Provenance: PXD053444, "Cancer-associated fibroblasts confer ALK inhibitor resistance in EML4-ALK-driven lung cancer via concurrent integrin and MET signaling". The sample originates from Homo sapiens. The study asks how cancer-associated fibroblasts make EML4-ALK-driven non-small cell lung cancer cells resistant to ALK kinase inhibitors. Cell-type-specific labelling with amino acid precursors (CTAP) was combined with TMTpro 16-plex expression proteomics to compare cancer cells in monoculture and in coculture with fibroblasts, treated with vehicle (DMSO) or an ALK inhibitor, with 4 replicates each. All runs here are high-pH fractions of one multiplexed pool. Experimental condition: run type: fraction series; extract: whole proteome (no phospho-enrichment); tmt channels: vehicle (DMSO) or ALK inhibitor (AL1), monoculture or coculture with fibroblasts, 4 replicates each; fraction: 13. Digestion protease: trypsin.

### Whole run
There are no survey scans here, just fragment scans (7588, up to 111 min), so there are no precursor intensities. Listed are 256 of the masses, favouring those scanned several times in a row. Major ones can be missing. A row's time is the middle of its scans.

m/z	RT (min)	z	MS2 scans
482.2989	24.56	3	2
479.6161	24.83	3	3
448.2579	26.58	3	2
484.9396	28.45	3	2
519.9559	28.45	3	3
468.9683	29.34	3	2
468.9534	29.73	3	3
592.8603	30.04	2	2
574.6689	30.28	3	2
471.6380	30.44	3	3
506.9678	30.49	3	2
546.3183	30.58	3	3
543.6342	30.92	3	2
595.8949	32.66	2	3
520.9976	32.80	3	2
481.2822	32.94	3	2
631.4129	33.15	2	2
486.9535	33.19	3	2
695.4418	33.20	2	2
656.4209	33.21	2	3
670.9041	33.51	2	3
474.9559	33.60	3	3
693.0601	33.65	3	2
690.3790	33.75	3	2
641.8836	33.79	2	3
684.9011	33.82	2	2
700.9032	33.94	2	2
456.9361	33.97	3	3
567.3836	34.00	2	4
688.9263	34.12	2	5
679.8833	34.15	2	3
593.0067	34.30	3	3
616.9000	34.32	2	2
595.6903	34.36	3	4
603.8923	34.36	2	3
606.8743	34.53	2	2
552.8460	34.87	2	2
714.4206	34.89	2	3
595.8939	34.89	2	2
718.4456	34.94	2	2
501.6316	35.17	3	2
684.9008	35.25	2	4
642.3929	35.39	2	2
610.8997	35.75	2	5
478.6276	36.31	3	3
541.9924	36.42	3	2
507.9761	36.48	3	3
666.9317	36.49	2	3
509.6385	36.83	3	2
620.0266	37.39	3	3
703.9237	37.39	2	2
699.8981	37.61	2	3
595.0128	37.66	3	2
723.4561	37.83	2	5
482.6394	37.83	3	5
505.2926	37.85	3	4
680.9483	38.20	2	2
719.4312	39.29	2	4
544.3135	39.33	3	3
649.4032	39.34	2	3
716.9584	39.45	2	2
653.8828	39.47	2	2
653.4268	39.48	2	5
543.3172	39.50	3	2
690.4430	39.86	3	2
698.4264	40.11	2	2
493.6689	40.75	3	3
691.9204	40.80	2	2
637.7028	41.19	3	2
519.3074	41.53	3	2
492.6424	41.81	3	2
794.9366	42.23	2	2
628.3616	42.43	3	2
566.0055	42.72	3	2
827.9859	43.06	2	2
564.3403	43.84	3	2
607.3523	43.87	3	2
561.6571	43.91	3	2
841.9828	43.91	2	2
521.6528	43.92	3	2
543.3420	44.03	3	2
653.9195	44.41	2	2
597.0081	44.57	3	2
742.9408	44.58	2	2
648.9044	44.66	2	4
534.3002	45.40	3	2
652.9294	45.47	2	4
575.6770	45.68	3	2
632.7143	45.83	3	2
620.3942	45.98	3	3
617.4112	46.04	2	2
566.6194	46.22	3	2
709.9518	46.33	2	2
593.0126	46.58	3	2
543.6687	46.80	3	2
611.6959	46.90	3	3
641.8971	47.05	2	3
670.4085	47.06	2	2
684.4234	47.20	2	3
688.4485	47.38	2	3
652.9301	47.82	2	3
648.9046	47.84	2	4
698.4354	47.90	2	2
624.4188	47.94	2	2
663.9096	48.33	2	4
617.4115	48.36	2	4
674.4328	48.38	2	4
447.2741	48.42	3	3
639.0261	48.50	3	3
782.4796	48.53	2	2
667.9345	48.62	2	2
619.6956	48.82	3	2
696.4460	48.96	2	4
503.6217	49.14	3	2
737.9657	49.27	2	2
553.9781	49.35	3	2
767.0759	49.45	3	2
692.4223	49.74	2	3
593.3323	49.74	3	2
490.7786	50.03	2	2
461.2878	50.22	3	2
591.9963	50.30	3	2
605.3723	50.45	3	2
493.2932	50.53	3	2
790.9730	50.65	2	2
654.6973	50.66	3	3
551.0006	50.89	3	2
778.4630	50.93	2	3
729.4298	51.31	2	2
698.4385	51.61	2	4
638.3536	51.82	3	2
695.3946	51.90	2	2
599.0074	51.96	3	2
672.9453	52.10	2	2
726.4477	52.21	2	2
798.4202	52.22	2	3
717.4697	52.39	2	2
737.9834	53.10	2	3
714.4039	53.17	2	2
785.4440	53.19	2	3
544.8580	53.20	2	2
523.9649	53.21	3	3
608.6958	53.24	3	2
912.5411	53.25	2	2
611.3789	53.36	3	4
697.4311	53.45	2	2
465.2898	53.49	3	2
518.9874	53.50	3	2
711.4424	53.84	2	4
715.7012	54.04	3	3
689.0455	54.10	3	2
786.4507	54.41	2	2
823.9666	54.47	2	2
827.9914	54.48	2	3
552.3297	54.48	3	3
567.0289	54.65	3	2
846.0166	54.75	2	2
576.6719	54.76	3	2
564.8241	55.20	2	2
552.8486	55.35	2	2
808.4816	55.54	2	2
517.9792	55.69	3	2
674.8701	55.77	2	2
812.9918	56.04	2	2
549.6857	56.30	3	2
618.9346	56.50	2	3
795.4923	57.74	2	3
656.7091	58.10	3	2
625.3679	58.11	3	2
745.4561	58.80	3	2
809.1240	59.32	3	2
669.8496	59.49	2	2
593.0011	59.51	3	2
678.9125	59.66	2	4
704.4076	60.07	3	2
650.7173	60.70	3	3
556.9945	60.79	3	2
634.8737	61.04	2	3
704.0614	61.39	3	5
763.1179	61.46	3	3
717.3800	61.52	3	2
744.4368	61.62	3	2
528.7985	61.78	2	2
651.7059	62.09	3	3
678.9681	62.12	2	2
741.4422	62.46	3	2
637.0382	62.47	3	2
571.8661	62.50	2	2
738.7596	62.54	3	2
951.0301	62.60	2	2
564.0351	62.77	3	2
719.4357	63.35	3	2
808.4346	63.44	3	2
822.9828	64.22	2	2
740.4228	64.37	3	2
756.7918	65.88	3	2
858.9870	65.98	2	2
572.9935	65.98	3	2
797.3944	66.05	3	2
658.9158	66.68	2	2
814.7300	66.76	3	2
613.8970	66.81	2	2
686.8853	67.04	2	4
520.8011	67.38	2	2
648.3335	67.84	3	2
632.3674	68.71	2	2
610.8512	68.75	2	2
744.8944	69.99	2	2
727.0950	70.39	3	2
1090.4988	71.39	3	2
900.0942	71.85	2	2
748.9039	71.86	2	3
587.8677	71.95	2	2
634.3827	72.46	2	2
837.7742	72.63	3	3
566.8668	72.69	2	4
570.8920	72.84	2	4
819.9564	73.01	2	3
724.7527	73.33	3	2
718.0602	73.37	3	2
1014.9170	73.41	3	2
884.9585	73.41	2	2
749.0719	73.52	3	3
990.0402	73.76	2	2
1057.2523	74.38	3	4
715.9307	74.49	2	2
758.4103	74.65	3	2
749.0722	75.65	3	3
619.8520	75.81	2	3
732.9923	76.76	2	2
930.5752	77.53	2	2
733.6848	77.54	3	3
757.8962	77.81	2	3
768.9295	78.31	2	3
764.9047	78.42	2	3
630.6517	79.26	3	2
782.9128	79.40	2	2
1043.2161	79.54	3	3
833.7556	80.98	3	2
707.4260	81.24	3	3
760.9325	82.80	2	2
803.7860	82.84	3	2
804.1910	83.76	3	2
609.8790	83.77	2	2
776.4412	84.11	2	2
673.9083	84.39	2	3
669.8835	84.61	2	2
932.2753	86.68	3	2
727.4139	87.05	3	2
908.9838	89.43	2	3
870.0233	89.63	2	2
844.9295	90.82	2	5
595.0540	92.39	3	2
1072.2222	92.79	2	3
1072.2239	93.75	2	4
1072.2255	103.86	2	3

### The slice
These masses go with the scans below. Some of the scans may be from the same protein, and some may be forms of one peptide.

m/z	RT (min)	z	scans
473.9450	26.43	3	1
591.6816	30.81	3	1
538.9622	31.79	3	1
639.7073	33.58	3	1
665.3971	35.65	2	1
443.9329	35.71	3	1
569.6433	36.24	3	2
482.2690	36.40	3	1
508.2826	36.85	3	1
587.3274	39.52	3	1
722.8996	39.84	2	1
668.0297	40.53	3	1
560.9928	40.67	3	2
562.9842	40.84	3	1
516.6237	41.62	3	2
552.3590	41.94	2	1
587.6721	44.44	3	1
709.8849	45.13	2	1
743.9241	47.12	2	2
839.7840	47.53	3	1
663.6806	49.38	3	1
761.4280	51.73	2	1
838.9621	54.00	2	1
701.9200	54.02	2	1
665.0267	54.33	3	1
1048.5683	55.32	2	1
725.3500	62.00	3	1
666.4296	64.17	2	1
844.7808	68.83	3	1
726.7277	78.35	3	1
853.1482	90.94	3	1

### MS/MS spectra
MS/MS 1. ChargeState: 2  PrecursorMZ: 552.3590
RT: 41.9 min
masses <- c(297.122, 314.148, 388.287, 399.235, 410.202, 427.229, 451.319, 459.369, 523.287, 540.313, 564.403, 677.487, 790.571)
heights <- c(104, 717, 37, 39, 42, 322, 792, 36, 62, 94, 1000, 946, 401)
Assignments: 451.319 y1 +K(tmtpro), 564.403 y2 +L, 677.487 y3 +I, 790.571 y4 +I, 314.148 b3 +NAQ, 427.229 b4 +I, 540.313 b5 +I, 297.122 b3-NH3, 410.202 b4-NH3, 523.287 b5-NH3, 399.235 a4
Candidates, best first: {"NAQIILK(tmtpro)": "98%"}

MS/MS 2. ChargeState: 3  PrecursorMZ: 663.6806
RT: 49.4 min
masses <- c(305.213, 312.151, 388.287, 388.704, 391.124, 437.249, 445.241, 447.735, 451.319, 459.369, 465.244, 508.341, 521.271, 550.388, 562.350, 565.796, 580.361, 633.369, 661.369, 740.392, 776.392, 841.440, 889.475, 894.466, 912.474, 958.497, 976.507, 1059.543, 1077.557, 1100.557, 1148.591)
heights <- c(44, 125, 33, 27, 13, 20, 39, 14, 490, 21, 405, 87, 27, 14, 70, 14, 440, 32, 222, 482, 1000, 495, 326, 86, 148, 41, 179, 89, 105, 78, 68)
Assignments: 451.319 y1 +K(tmtpro), 580.361 y2 +E, 740.392 y3 +C(cam), 841.440 y4 +T, 912.474 y5 +A, 1100.557 y7 +ST, 465.244 b1 +(tmtpro)-C(cam), 661.369 b3 +PV, 776.392 b4 +D, 889.475 b5 +L, 976.507 b6 +S, 1077.557 b7 +T, 1148.591 b8 +A, 562.350 y2-H2O, 894.466 y5-H2O, 447.735 y5-H2O²⁺, 958.497 b6-H2O, 1059.543 b7-H2O, 437.249 a1, 633.369 a3, 391.124 TC(cam)E internal, 305.213 cleaved tag
Candidates, best first: {"(tmtpro)-C(cam)PVDLSTATC(cam)EK(tmtpro)": "99%"}

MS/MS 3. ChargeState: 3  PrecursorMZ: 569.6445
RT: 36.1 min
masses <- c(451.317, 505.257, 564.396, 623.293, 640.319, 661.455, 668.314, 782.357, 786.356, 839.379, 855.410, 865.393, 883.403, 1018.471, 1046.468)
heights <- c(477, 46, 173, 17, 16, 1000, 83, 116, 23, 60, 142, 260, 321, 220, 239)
Assignments: 451.317 y1 +K(tmtpro), 564.396 y2 +I, 661.455 y3 +P, 668.314 b5, 782.357 b6 +N, 883.403 b7 +T, 1046.468 b8 +Y, 865.393 b7-H2O, 640.319 a5, 855.410 a7, 1018.471 a8
Candidates, best first: {"YRGQYNTYPIK(tmtpro)": "99%"}

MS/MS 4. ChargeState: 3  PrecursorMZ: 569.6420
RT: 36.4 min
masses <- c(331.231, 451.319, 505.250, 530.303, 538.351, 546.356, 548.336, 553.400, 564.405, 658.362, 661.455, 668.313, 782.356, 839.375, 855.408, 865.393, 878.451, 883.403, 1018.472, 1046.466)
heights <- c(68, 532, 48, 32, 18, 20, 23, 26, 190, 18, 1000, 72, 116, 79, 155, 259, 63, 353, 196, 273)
Same precursor as scan 3 and at about the same time. Recurring here: scan 3's b5, b6, b7, b8, y1, y2 and y3.
Assignments: 451.319 y1 +K(tmtpro), 564.405 y2 +I, 661.455 y3 +P, 331.231 y3²⁺, 505.250 b4, 668.313 b5 +Y, 782.356 b6 +N, 883.403 b7 +T, 1046.466 b8 +Y, 865.393 b7-H2O, 855.408 a7, 1018.472 a8
Candidates, best first: {"YRGQYNTYPIK(tmtpro)": "99%"}

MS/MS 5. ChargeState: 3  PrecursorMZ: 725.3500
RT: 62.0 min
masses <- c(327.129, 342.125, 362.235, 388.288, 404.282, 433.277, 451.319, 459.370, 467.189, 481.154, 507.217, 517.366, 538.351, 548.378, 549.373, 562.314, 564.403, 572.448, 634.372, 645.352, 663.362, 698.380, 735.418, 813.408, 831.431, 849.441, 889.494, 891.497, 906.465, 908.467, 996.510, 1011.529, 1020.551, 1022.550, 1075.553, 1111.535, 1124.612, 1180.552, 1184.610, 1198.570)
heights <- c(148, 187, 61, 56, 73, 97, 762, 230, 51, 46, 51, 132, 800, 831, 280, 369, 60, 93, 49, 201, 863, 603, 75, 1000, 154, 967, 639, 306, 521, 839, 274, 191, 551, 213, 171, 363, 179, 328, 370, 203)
Assignments: 451.319 y1 +K(tmtpro), 538.351 y2 +S, 698.380 y3 +C(cam), 813.408 y4 +D, 362.235 b1 +(tmtpro)-G, 433.277 b2 +A, 562.314 b3 +E, 663.362 b4 +T, 849.441 b5 +W, 996.510 b6 +F, 1111.535 b7 +D, 1198.570 b8 +S, 645.352 b4-H2O, 831.431 b5-H2O, 1180.552 b8-H2O, 481.154 DSYD internal
Candidates, best first: {"(tmtpro)-GAETWFDSYDC(cam)SK(tmtpro)": "99%"}

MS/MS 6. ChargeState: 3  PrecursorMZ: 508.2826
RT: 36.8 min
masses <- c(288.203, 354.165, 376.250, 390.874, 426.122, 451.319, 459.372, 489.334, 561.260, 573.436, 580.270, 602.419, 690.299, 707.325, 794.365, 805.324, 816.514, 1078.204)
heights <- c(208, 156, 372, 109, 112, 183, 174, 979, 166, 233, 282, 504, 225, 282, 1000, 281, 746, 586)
Assignments: 707.325 y5, 354.165 y5²⁺, 376.250 b1 +(tmtpro)-A, 489.334 b2 +L, 602.419 b3 +I, 816.514 b5 +VD, 561.260 y4-NH3, 690.299 y5-NH3, 805.324 y6-NH3
Candidates, best first: {"(tmtpro)-ALIVDESC(cam)RR": "90%"}

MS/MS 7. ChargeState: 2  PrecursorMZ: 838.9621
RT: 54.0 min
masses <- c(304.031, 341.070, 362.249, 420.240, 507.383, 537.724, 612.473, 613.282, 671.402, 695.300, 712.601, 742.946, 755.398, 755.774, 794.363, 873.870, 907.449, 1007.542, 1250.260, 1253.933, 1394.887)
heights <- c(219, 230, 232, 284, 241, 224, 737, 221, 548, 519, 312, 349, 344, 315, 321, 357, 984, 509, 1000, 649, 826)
Assignments: 671.402 y3 +GYK(tmtpro), 420.240 b1 +(tmtpro)-D, 695.300 b3 +C(cam)D, 794.363 b4 +V, 907.449 b5 +L
Candidates, best first: {"(tmtpro)-DC(cam)DVLVGYK(tmtpro)": "98%"}

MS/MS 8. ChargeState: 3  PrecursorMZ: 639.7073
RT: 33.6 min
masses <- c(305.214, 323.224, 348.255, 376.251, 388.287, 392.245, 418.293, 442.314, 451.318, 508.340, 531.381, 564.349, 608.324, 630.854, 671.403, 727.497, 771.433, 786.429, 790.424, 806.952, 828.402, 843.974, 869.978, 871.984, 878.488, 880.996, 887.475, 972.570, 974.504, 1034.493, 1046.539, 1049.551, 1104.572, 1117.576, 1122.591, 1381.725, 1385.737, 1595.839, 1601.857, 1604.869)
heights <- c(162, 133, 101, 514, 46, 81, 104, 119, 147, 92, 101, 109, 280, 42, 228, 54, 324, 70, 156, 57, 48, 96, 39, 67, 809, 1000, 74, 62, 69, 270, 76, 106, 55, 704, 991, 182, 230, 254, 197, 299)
Assignments: 451.318 y1 +K(tmtpro), 442.314 y2²⁺ +K(tmtpro), 564.349 y4²⁺ +ED, 771.433 y8²⁺, 376.251 b1 +(tmtpro)-A, 790.424 b5, 1034.493 b7 +ED, 348.255 a1, 305.214 cleaved tag
Candidates, best first: {"(tmtpro)-APTTDEDK(tmtpro)K(tmtpro)": "95%"}

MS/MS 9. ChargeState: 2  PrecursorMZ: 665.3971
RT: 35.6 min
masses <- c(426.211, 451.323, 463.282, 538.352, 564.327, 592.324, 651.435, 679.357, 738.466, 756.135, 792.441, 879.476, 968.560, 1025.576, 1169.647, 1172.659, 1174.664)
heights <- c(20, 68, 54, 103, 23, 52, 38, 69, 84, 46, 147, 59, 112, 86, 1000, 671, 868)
Assignments: 451.323 y1 +K(tmtpro), 538.352 y2 +S, 651.435 y3 +I, 738.466 y4 +S, 968.560 y6 +TE, 463.282 b2 +(tmtpro)-GT, 592.324 b3 +E, 679.357 b4 +S, 792.441 b5 +I, 879.476 b6 +S, 564.327 a3
Candidates, best first: {"(tmtpro)-GTESISK(tmtpro)": "99%"}

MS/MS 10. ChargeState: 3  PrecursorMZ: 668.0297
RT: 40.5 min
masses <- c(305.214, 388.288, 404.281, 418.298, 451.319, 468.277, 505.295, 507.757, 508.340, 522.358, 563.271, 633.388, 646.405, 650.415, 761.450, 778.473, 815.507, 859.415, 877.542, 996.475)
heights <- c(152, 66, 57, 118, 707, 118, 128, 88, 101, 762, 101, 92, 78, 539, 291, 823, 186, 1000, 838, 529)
Assignments: 451.319 y1 +K(tmtpro), 522.358 y2 +A, 650.415 y3 +Q, 778.473 y4 +Q, 877.542 y5 +V, 468.277 b1 +(tmtpro)-Y, 859.415 b4 +FED, 996.475 b5 +H, 633.388 y3-NH3, 761.450 y4-NH3, 305.214 cleaved tag
Candidates, best first: {"(tmtpro)-YFEDHQVQQAK(tmtpro) with an M+1 precursor": "99%"}

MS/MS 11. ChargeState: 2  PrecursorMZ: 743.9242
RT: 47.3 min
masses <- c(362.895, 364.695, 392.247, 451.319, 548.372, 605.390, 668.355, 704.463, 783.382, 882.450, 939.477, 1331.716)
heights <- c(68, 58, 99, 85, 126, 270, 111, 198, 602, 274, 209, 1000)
Assignments: 451.319 y1 +K(tmtpro), 548.372 y2 +P, 605.390 y3 +G, 704.463 y4 +V, 392.247 b1 +(tmtpro)-S, 668.355 b3 +FE, 783.382 b4 +D, 882.450 b5 +V, 939.477 b6 +G
Candidates, best first: {"(tmtpro)-SFEDVGPK(tmtpro)": "99%"}

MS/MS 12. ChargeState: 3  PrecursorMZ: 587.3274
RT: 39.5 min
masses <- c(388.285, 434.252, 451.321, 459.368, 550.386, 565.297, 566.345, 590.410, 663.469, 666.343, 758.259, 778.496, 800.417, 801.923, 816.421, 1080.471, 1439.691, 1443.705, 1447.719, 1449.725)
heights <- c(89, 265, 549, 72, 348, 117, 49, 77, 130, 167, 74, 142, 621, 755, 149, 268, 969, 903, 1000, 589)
Assignments: 451.321 y1 +K(tmtpro), 550.386 y2 +V, 663.469 y3 +I, 778.496 y4 +D, 434.252 b1 +(tmtpro)-E, 565.297 b2 +M, 666.343 b3 +T, 1080.471 b6-NH3
Candidates, best first: {"(tmtpro)-EMTC(cam)RDIVK(tmtpro)": "99%"}

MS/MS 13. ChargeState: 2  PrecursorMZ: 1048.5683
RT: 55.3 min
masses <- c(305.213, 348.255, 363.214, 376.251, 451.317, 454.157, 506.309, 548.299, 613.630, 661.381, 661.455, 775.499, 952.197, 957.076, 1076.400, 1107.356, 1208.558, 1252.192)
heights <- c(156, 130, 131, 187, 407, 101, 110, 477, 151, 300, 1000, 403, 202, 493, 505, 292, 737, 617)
Assignments: 451.317 y1 +K(tmtpro), 661.455 y3 +PL, 775.499 y4 +N, 376.251 b1 +(tmtpro)-A, 548.299 b3 +GD, 661.381 b4 +I, 1208.558 b9, 348.255 a1, 305.213 cleaved tag
Candidates, best first: {"(tmtpro)-AGDISC(cam)NADINPLK(tmtpro)": "99%"}

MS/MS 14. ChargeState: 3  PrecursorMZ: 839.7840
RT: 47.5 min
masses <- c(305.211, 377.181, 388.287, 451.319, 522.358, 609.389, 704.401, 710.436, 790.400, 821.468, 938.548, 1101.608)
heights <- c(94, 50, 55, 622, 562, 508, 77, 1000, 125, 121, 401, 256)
Assignments: 451.319 y1 +K(tmtpro), 522.358 y2 +A, 609.389 y3 +S, 710.436 y4 +T, 938.548 y6 +VE, 1101.608 y7 +Y, 790.400 b10²⁺, 821.468 y5-H2O, 377.181 VNY internal
Candidates, best first: {"(tmtpro)-NRAEQWNVNYVETSAK(tmtpro)": "90%"}

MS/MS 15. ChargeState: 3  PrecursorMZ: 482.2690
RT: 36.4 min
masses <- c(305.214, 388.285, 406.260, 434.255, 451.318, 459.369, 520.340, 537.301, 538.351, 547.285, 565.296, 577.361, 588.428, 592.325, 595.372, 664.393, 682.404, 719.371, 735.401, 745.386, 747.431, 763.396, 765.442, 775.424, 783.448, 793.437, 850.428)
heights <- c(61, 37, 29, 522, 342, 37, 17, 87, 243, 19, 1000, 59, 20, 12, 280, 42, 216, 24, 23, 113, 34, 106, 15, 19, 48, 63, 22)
Assignments: 451.318 y1 +K(tmtpro), 538.351 y2 +S, 595.372 y3 +G, 682.404 y4 +S, 783.448 y5 +T, 434.255 b1 +(tmtpro)-E, 565.296 b2 +M, 763.396 b4 +PT, 850.428 b5 +S, 520.340 y2-H2O, 577.361 y3-H2O, 664.393 y4-H2O, 765.442 y5-H2O, 547.285 b2-H2O, 745.386 b4-H2O, 406.260 a1, 537.301 a2, 735.401 a4, 305.214 cleaved tag
Candidates, best first: {"(tmtpro)-EMPTSGSK(tmtpro)": "99%"}

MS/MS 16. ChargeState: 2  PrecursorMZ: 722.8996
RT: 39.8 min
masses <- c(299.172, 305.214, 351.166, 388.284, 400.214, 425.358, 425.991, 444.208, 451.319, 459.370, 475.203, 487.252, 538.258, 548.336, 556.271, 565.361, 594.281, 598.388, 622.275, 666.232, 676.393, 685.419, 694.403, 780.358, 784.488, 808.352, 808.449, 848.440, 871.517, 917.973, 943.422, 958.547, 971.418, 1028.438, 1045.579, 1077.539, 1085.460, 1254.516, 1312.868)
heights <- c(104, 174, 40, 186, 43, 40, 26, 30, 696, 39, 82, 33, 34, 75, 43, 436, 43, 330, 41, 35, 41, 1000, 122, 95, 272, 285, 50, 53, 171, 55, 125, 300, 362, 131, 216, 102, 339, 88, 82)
Assignments: 451.319 y1 +K(tmtpro), 598.388 y2 +F, 685.419 y3 +S, 784.488 y4 +V, 871.517 y5 +S, 958.547 y6 +S, 1045.579 y7 +S, 299.172 b3 +IGQ, 400.214 b4 +T, 487.252 b5 +S, 556.271 b6-H2O, 305.214 cleaved tag
Candidates, best first: {"IGQTSSSVSFK(tmtpro)": "99%"}

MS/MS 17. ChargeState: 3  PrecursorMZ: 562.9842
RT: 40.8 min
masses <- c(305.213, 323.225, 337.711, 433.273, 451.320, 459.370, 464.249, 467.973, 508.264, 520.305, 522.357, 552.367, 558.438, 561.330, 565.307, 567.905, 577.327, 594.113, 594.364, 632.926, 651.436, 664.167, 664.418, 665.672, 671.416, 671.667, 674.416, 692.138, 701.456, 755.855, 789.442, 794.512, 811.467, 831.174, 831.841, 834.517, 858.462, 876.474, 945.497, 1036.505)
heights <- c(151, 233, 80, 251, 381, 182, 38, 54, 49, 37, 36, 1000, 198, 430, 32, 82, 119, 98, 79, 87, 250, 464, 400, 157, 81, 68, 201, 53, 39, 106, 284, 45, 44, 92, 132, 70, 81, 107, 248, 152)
Assignments: 451.320 y1 +K(tmtpro), 552.367 y2 +T, 651.436 y3 +V, 811.467 y4 +C(cam), 433.273 b1 +(tmtpro)-Q, 561.330 b2 +Q, 674.416 b3 +L, 789.442 b4 +D, 876.474 b5 +S, 1036.505 b6 +C(cam), 858.462 b5-H2O, 305.213 cleaved tag
Candidates, best first: {"(tmtpro)-QQLDSC(cam)VTK(tmtpro)": "99%"}

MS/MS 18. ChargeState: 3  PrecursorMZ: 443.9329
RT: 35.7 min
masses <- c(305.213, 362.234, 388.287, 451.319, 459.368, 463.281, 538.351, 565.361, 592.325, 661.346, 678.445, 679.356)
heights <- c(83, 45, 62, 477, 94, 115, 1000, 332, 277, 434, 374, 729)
Same neutral mass as scan 9, at another charge and at about the same time. Shared peaks include scan 9's b2, b3, b4, y1 and y2.
Assignments: 451.319 y1 +K(tmtpro), 538.351 y2 +S, 362.234 b1 +(tmtpro)-G, 463.281 b2 +T, 592.325 b3 +E, 679.356 b4 +S, 661.346 b4-H2O, 305.213 cleaved tag
Candidates, best first: {"(tmtpro)-GTESISK(tmtpro)": "98%"}

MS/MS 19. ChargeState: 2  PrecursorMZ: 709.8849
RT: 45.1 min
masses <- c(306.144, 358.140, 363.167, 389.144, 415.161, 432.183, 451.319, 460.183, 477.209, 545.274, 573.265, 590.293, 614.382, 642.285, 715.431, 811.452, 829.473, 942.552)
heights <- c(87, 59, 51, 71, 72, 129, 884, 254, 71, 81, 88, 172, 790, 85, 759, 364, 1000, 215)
Assignments: 451.319 y1 +K(tmtpro), 614.382 y2 +Y, 715.431 y3 +T, 829.473 y4 +N, 942.552 y5 +L, 306.144 b3 +SFA, 363.167 b4 +G, 477.209 b5 +N, 590.293 b6 +L, 460.183 b5-NH3, 573.265 b6-NH3
Candidates, best first: {"SFAGNLNTYK(tmtpro)": "99%"}

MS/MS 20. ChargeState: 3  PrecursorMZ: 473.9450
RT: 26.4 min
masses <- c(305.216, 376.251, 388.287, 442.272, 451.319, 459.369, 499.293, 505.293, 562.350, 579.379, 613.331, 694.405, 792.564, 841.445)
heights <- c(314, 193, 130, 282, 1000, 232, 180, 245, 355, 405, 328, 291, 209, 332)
Assignments: 451.319 y1 +K(tmtpro), 579.379 y2 +Q, 694.405 y3 +D, 442.272 b1 +(tmtpro)-H, 499.293 b2 +G, 613.331 b3 +N, 841.445 b5 +LD, 562.350 y2-NH3, 305.216 cleaved tag
Candidates, best first: {"(tmtpro)-HGNLDQK(tmtpro)": "99%"}

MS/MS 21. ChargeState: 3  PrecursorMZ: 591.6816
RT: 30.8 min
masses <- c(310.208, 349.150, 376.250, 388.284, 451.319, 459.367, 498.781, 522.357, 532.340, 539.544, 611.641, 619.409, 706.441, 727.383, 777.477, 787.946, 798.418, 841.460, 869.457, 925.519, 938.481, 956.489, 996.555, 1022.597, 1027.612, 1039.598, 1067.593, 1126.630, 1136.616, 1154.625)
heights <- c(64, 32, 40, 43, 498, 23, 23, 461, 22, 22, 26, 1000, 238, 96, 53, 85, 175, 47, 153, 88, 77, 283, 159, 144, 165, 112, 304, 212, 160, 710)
Assignments: 451.319 y1 +K(tmtpro), 522.357 y2 +A, 619.409 y3 +P, 310.208 y3²⁺, 706.441 y4 +S, 777.477 y5 +A, 787.946 y14²⁺, 925.519 b10, 996.555 b11 +A, 498.781 b11²⁺, 1067.593 b12 +A, 1154.625 b13 +S, 1136.616 b13-H2O, 1039.598 a12, 1126.630 a13
Candidates, best first: {"VVGGSLRGAQAASPAK(tmtpro)": "90%"}

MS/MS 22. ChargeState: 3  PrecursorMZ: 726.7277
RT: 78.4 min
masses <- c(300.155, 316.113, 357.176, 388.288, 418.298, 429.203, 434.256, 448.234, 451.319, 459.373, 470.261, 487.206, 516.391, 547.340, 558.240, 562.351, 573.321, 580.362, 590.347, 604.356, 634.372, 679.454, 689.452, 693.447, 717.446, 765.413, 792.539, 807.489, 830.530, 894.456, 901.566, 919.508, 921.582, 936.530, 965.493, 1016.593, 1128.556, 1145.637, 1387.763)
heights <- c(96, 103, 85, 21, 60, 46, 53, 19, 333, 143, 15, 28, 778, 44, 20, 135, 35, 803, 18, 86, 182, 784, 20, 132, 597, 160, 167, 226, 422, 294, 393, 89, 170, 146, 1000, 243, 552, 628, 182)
Assignments: 451.319 y1 +K(tmtpro), 580.362 y2 +E, 693.447 y3 +I, 807.489 y4 +N, 936.530 y5 +E, 418.298 b1 +(tmtpro)-L, 634.372 b3 +SE, 765.413 b4 +M, 894.456 b5 +E, 965.493 b6 +A, 1128.556 b7 +Y, 562.351 y2-H2O, 919.508 y5-NH3, 357.176 LEN internal, 470.261 LENI internal
Candidates, best first: {"(tmtpro)-LSEMEAYLENIEK(tmtpro) with an M+1 precursor": "99%"}

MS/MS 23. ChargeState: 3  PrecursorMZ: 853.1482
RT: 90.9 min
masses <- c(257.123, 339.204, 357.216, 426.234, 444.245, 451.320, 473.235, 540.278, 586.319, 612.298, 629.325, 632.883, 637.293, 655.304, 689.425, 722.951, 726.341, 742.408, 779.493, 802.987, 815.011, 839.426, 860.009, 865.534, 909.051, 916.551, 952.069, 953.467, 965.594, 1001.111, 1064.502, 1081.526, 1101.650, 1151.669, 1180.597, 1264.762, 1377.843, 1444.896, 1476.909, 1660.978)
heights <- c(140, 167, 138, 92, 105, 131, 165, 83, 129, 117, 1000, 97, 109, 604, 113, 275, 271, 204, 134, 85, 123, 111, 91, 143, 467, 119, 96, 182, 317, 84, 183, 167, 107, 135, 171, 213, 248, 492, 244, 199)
Assignments: 257.123 y2 +HT, 655.304 y6, 726.341 y7 +A, 839.426 y8 +L, 953.467 y9 +N, 1081.526 y10 +Q, 1180.597 y11 +V, 1151.669 b7, 1264.762 b8 +L, 632.883 b8²⁺, 1377.843 b9 +L, 689.425 b9²⁺, 1476.909 b10 +V, 802.987 b11²⁺ +Q, 860.009 b12²⁺ +N, 916.551 b13²⁺ +L, 952.069 b14²⁺ +A, 637.293 y6-H2O, 1064.502 y10-NH3
Candidates, best first: {"(tmtpro)-RLETFLSLLVQNLAPAETHT": "90%"}

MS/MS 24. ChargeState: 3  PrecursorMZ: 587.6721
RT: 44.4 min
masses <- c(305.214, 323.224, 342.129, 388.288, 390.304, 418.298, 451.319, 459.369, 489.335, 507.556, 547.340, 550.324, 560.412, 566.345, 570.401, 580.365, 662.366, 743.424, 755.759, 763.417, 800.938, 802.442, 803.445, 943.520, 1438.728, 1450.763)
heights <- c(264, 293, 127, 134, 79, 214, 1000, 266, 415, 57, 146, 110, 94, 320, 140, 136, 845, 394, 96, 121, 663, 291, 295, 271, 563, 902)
Assignments: 451.319 y1 +K(tmtpro), 580.365 y2 +E, 743.424 y3 +Y, 550.324 y6²⁺ +TVR, 418.298 b1 +(tmtpro)-L, 547.340 b2 +E, 662.366 b3 +D, 763.417 b4 +T, 390.304 a1, 305.214 cleaved tag
Candidates, best first: {"(tmtpro)-LEDTVRYEK(tmtpro)": "98%"}

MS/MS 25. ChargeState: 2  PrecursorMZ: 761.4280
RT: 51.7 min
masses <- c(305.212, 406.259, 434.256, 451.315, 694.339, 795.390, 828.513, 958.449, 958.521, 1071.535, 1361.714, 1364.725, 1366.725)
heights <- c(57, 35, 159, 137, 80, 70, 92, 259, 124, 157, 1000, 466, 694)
Assignments: 451.315 y1 +K(tmtpro), 828.513 y4 +TYL, 434.256 b1 +(tmtpro)-E, 694.339 b3 +ME, 795.390 b4 +T, 958.449 b5 +Y, 1071.535 b6 +L, 406.259 a1, 305.212 cleaved tag
Candidates, best first: {"(tmtpro)-EMETYLK(tmtpro)": "99%"}

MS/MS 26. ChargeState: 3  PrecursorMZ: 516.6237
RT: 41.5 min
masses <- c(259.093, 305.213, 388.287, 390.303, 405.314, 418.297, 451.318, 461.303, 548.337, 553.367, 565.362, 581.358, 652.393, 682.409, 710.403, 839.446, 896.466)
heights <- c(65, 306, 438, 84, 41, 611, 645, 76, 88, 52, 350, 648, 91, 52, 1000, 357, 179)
Assignments: 451.318 y1 +K(tmtpro), 565.362 y2 +N, 652.393 y3 +S, 418.297 b1 +(tmtpro)-L, 581.358 b2 +Y, 710.403 b3 +E, 839.446 b4 +E, 896.466 b5 +G, 548.337 y2-NH3, 390.303 a1, 553.367 a2, 682.409 a3, 259.093 EE internal, 305.213 cleaved tag
Candidates, best first: {"(tmtpro)-LYEEGSNK(tmtpro)": "99%"}

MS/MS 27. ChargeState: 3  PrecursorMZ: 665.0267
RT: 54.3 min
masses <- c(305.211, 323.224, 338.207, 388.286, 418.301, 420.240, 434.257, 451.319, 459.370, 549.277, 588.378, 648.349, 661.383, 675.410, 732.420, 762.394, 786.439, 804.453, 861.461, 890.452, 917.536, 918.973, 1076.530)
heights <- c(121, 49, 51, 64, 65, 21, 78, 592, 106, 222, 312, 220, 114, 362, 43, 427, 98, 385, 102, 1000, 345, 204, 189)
Assignments: 451.319 y1 +K(tmtpro), 588.378 y2 +H, 675.410 y3 +S, 338.207 y3²⁺, 804.453 y4 +E, 917.536 y5 +L, 434.257 b1 +(tmtpro)-E, 549.277 b2 +D, 648.349 b3 +V, 762.394 b4 +N, 890.452 b5 +Q, 1076.530 b6 +W, 786.439 y4-H2O
Candidates, best first: {"(tmtpro)-EDVNQWLESHK(tmtpro)": "99%"}

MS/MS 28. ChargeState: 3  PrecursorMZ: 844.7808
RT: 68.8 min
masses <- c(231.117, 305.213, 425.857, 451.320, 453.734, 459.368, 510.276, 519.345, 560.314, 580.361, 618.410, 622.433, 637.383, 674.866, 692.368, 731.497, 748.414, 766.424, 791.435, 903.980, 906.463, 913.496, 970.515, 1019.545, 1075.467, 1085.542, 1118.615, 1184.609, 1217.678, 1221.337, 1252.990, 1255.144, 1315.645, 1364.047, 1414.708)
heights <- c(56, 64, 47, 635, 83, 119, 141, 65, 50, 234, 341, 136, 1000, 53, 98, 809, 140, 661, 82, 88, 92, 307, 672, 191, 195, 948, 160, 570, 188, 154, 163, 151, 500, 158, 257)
Assignments: 451.320 y1 +K(tmtpro), 580.361 y2 +E, 637.383 y3 +G, 766.424 y4 +E, 913.496 y5 +F, 970.515 y6 +G, 1085.542 y7 +D, 1184.609 y8 +V, 1315.645 y9 +M, 1414.708 y10 +V, 692.368 b3 +(tmtpro)-YSH, 791.435 b4 +V, 906.463 b5 +D, 453.734 b5²⁺, 1019.545 b6 +L, 510.276 b6²⁺, 1118.615 b7 +V, 1217.678 b8 +V, 674.866 b9²⁺ +M, 748.414 y4-H2O, 231.117 VM internal, 305.213 cleaved tag
Candidates, best first: {"(tmtpro)-YSHVDLVVMVDGFEGEK(tmtpro)": "99%"}

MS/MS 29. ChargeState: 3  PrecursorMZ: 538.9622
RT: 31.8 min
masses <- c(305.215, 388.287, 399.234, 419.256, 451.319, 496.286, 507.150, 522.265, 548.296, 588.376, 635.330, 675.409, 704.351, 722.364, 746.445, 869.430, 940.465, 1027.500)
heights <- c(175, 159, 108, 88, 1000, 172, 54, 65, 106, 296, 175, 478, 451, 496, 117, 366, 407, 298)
Assignments: 451.319 y1 +K(tmtpro), 588.376 y2 +H, 675.409 y3 +S, 746.445 y4 +A, 419.256 b1 +(tmtpro)-N, 548.296 b2 +E, 635.330 b3 +S, 722.364 b4 +S, 869.430 b5 +F, 940.465 b6 +A, 1027.500 b7 +S, 704.351 b4-H2O, 305.215 cleaved tag
Candidates, best first: {"(tmtpro)-NESSFASHK(tmtpro)": "99%"}

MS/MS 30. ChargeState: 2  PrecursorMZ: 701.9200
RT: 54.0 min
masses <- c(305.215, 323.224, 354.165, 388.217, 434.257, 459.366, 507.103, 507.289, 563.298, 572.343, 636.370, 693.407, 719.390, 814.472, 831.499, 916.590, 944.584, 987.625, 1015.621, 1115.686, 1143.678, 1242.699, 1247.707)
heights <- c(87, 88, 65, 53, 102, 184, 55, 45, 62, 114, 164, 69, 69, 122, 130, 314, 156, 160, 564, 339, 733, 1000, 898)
Assignments: 388.217 y3 +QQL, 572.343 y5 +IA, 831.499 b4, 944.584 b5 +I, 1015.621 b6 +A, 1143.678 b7 +Q, 636.370 b8²⁺ +Q, 814.472 b4-NH3, 916.590 a5, 987.625 a6, 1115.686 a7, 693.407 parent-NH3²⁺, 305.215 cleaved tag
Candidates, best first: {"(tmtpro)-RIEQIAQQL": "98%"}

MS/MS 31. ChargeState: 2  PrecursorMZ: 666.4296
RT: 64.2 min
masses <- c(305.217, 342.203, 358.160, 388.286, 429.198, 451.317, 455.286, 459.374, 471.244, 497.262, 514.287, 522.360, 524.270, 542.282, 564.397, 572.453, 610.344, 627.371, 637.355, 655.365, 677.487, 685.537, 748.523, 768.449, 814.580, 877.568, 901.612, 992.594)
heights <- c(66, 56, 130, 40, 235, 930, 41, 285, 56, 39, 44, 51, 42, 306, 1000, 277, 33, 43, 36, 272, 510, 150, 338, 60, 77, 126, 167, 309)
Assignments: 451.317 y1 +K(tmtpro), 677.487 y3 +IL, 748.523 y4 +A, 877.568 y5 +E, 992.594 y6 +D, 455.286 b4, 655.365 b6 +EA, 768.449 b7 +I, 637.355 b6-H2O, 627.371 a6, 342.203 LID internal, 358.160 IDE internal, 429.198 IDEA internal, 471.244 LIDE internal
Candidates, best first: {"LLIDEAILK(tmtpro)": "99%"}

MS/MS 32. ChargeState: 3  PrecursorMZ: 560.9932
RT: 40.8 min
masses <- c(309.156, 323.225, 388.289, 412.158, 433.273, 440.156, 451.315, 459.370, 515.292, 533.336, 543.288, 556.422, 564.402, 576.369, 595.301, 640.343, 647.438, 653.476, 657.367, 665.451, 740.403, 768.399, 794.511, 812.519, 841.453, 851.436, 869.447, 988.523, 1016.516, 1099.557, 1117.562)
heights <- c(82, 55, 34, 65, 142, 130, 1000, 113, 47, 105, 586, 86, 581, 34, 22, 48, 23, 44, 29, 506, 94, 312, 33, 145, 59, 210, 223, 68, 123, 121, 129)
Assignments: 451.315 y1 +K(tmtpro), 564.402 y2 +L, 665.451 y3 +T, 812.519 y4 +F, 543.288 b5, 640.343 b6 +P, 768.399 b7 +Q, 869.447 b8 +T, 1016.516 b9 +F, 1117.562 b10 +T, 647.438 y3-H2O, 794.511 y4-H2O, 851.436 b8-H2O, 1099.557 b10-H2O, 515.292 a5, 740.403 a7, 841.453 a8, 988.523 a9
Candidates, best first: {"LRSGEPQTFTLK(tmtpro)": "99%"}

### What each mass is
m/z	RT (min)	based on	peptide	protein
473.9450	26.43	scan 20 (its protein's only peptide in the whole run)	(tmtpro)-HGNLDQK(tmtpro)	AKAP11 (rests on one peptide)
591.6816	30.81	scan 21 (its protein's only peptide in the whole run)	VVGGSLRGAQAASPAK(tmtpro)	PTPN1 (rests on one peptide)
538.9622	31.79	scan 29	(tmtpro)-NESSFASHK(tmtpro)	RMDN1
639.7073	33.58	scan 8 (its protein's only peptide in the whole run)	(tmtpro)-APTTDEDK(tmtpro)K(tmtpro)	EIF3CL (or a close relative) (rests on one peptide)
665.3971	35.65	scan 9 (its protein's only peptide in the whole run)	(tmtpro)-GTESISK(tmtpro)	FKBP3 (rests on one peptide)
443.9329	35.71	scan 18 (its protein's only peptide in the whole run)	(tmtpro)-GTESISK(tmtpro)	FKBP3 (rests on one peptide)
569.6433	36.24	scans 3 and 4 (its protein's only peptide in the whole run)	YRGQYNTYPIK(tmtpro)	SEC61A1 (rests on one peptide)
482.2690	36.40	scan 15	(tmtpro)-EMPTSGSK(tmtpro)	EPRS1
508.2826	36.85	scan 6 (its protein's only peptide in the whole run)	(tmtpro)-ALIVDESC(cam)RR	PPP1R18 (rests on one peptide)
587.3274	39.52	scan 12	(tmtpro)-EMTC(cam)RDIVK(tmtpro)	PSMA3
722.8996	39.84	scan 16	IGQTSSSVSFK(tmtpro)	ITGA2
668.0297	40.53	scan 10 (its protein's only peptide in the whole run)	(tmtpro)-YFEDHQVQQAK(tmtpro) with an M+1 precursor	SAMD9 (rests on one peptide)
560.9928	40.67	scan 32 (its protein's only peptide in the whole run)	LRSGEPQTFTLK(tmtpro)	ITGB1 (rests on one peptide)
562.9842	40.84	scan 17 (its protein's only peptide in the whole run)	(tmtpro)-QQLDSC(cam)VTK(tmtpro)	FAM136A (rests on one peptide)
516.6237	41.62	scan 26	(tmtpro)-LYEEGSNK(tmtpro)	PSMA3
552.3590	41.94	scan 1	NAQIILK(tmtpro)	ITGA2
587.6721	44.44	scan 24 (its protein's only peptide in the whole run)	(tmtpro)-LEDTVRYEK(tmtpro)	ARHGAP24 (rests on one peptide)
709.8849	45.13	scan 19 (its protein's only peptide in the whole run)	SFAGNLNTYK(tmtpro)	PFKP (rests on one peptide)
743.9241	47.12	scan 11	(tmtpro)-SFEDVGPK(tmtpro)	ITGA2
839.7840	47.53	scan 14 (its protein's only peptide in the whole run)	(tmtpro)-NRAEQWNVNYVETSAK(tmtpro)	RALA (rests on one peptide)
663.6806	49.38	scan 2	(tmtpro)-C(cam)PVDLSTATC(cam)EK(tmtpro)	ITGA2
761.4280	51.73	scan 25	(tmtpro)-EMETYLK(tmtpro)	SERINC3
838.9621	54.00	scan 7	(tmtpro)-DC(cam)DVLVGYK(tmtpro)	SERINC3
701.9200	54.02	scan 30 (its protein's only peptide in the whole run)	(tmtpro)-RIEQIAQQL	ERCC2 (rests on one peptide)
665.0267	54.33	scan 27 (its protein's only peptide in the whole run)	(tmtpro)-EDVNQWLESHK(tmtpro)	SAMD9 (rests on one peptide)
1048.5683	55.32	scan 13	(tmtpro)-AGDISC(cam)NADINPLK(tmtpro)	ITGA2
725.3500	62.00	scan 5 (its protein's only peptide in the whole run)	(tmtpro)-GAETWFDSYDC(cam)SK(tmtpro)	CLN5 (rests on one peptide)
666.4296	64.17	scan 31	LLIDEAILK(tmtpro)	SARS1
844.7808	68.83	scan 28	(tmtpro)-YSHVDLVVMVDGFEGEK(tmtpro)	SARS1
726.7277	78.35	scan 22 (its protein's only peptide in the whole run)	(tmtpro)-LSEMEAYLENIEK(tmtpro) with an M+1 precursor	MPHOSPH10 (rests on one peptide)
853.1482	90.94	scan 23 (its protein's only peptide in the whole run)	(tmtpro)-RLETFLSLLVQNLAPAETHT	INPP1 (rests on one peptide)

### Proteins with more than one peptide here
- Scans 1, 2, 11, 13 and 16: 5 peptides of Integrin alpha-2 (ITGA2, P17301). These scans cover residues 83-94, 672-678, 963-970 and 1014-1038 of its 1181 residues.
- Scans 7 and 25: 2 peptides of Serine incorporator 3 (SERINC3, Q13530). These scans cover residues 60-66 and 88-96 of its 473 residues.
- Scans 10 and 27: 2 peptides of Sterile alpha motif domain-containing protein 9 (SAMD9, Q5K651). These scans cover residues 17-27 and 271-281 of its 1589 residues.
- Scans 12 and 26: 2 peptides of Proteasome subunit alpha type-3 (PSMA3, P25788). These scans cover residues 58-65 and 184-192 of its 255 residues.
- Scans 28 and 31: 2 peptides of Serine--tRNA ligase, cytoplasmic (SARS1, P49591). These scans cover residues 108-116 and 168-184 of its 514 residues.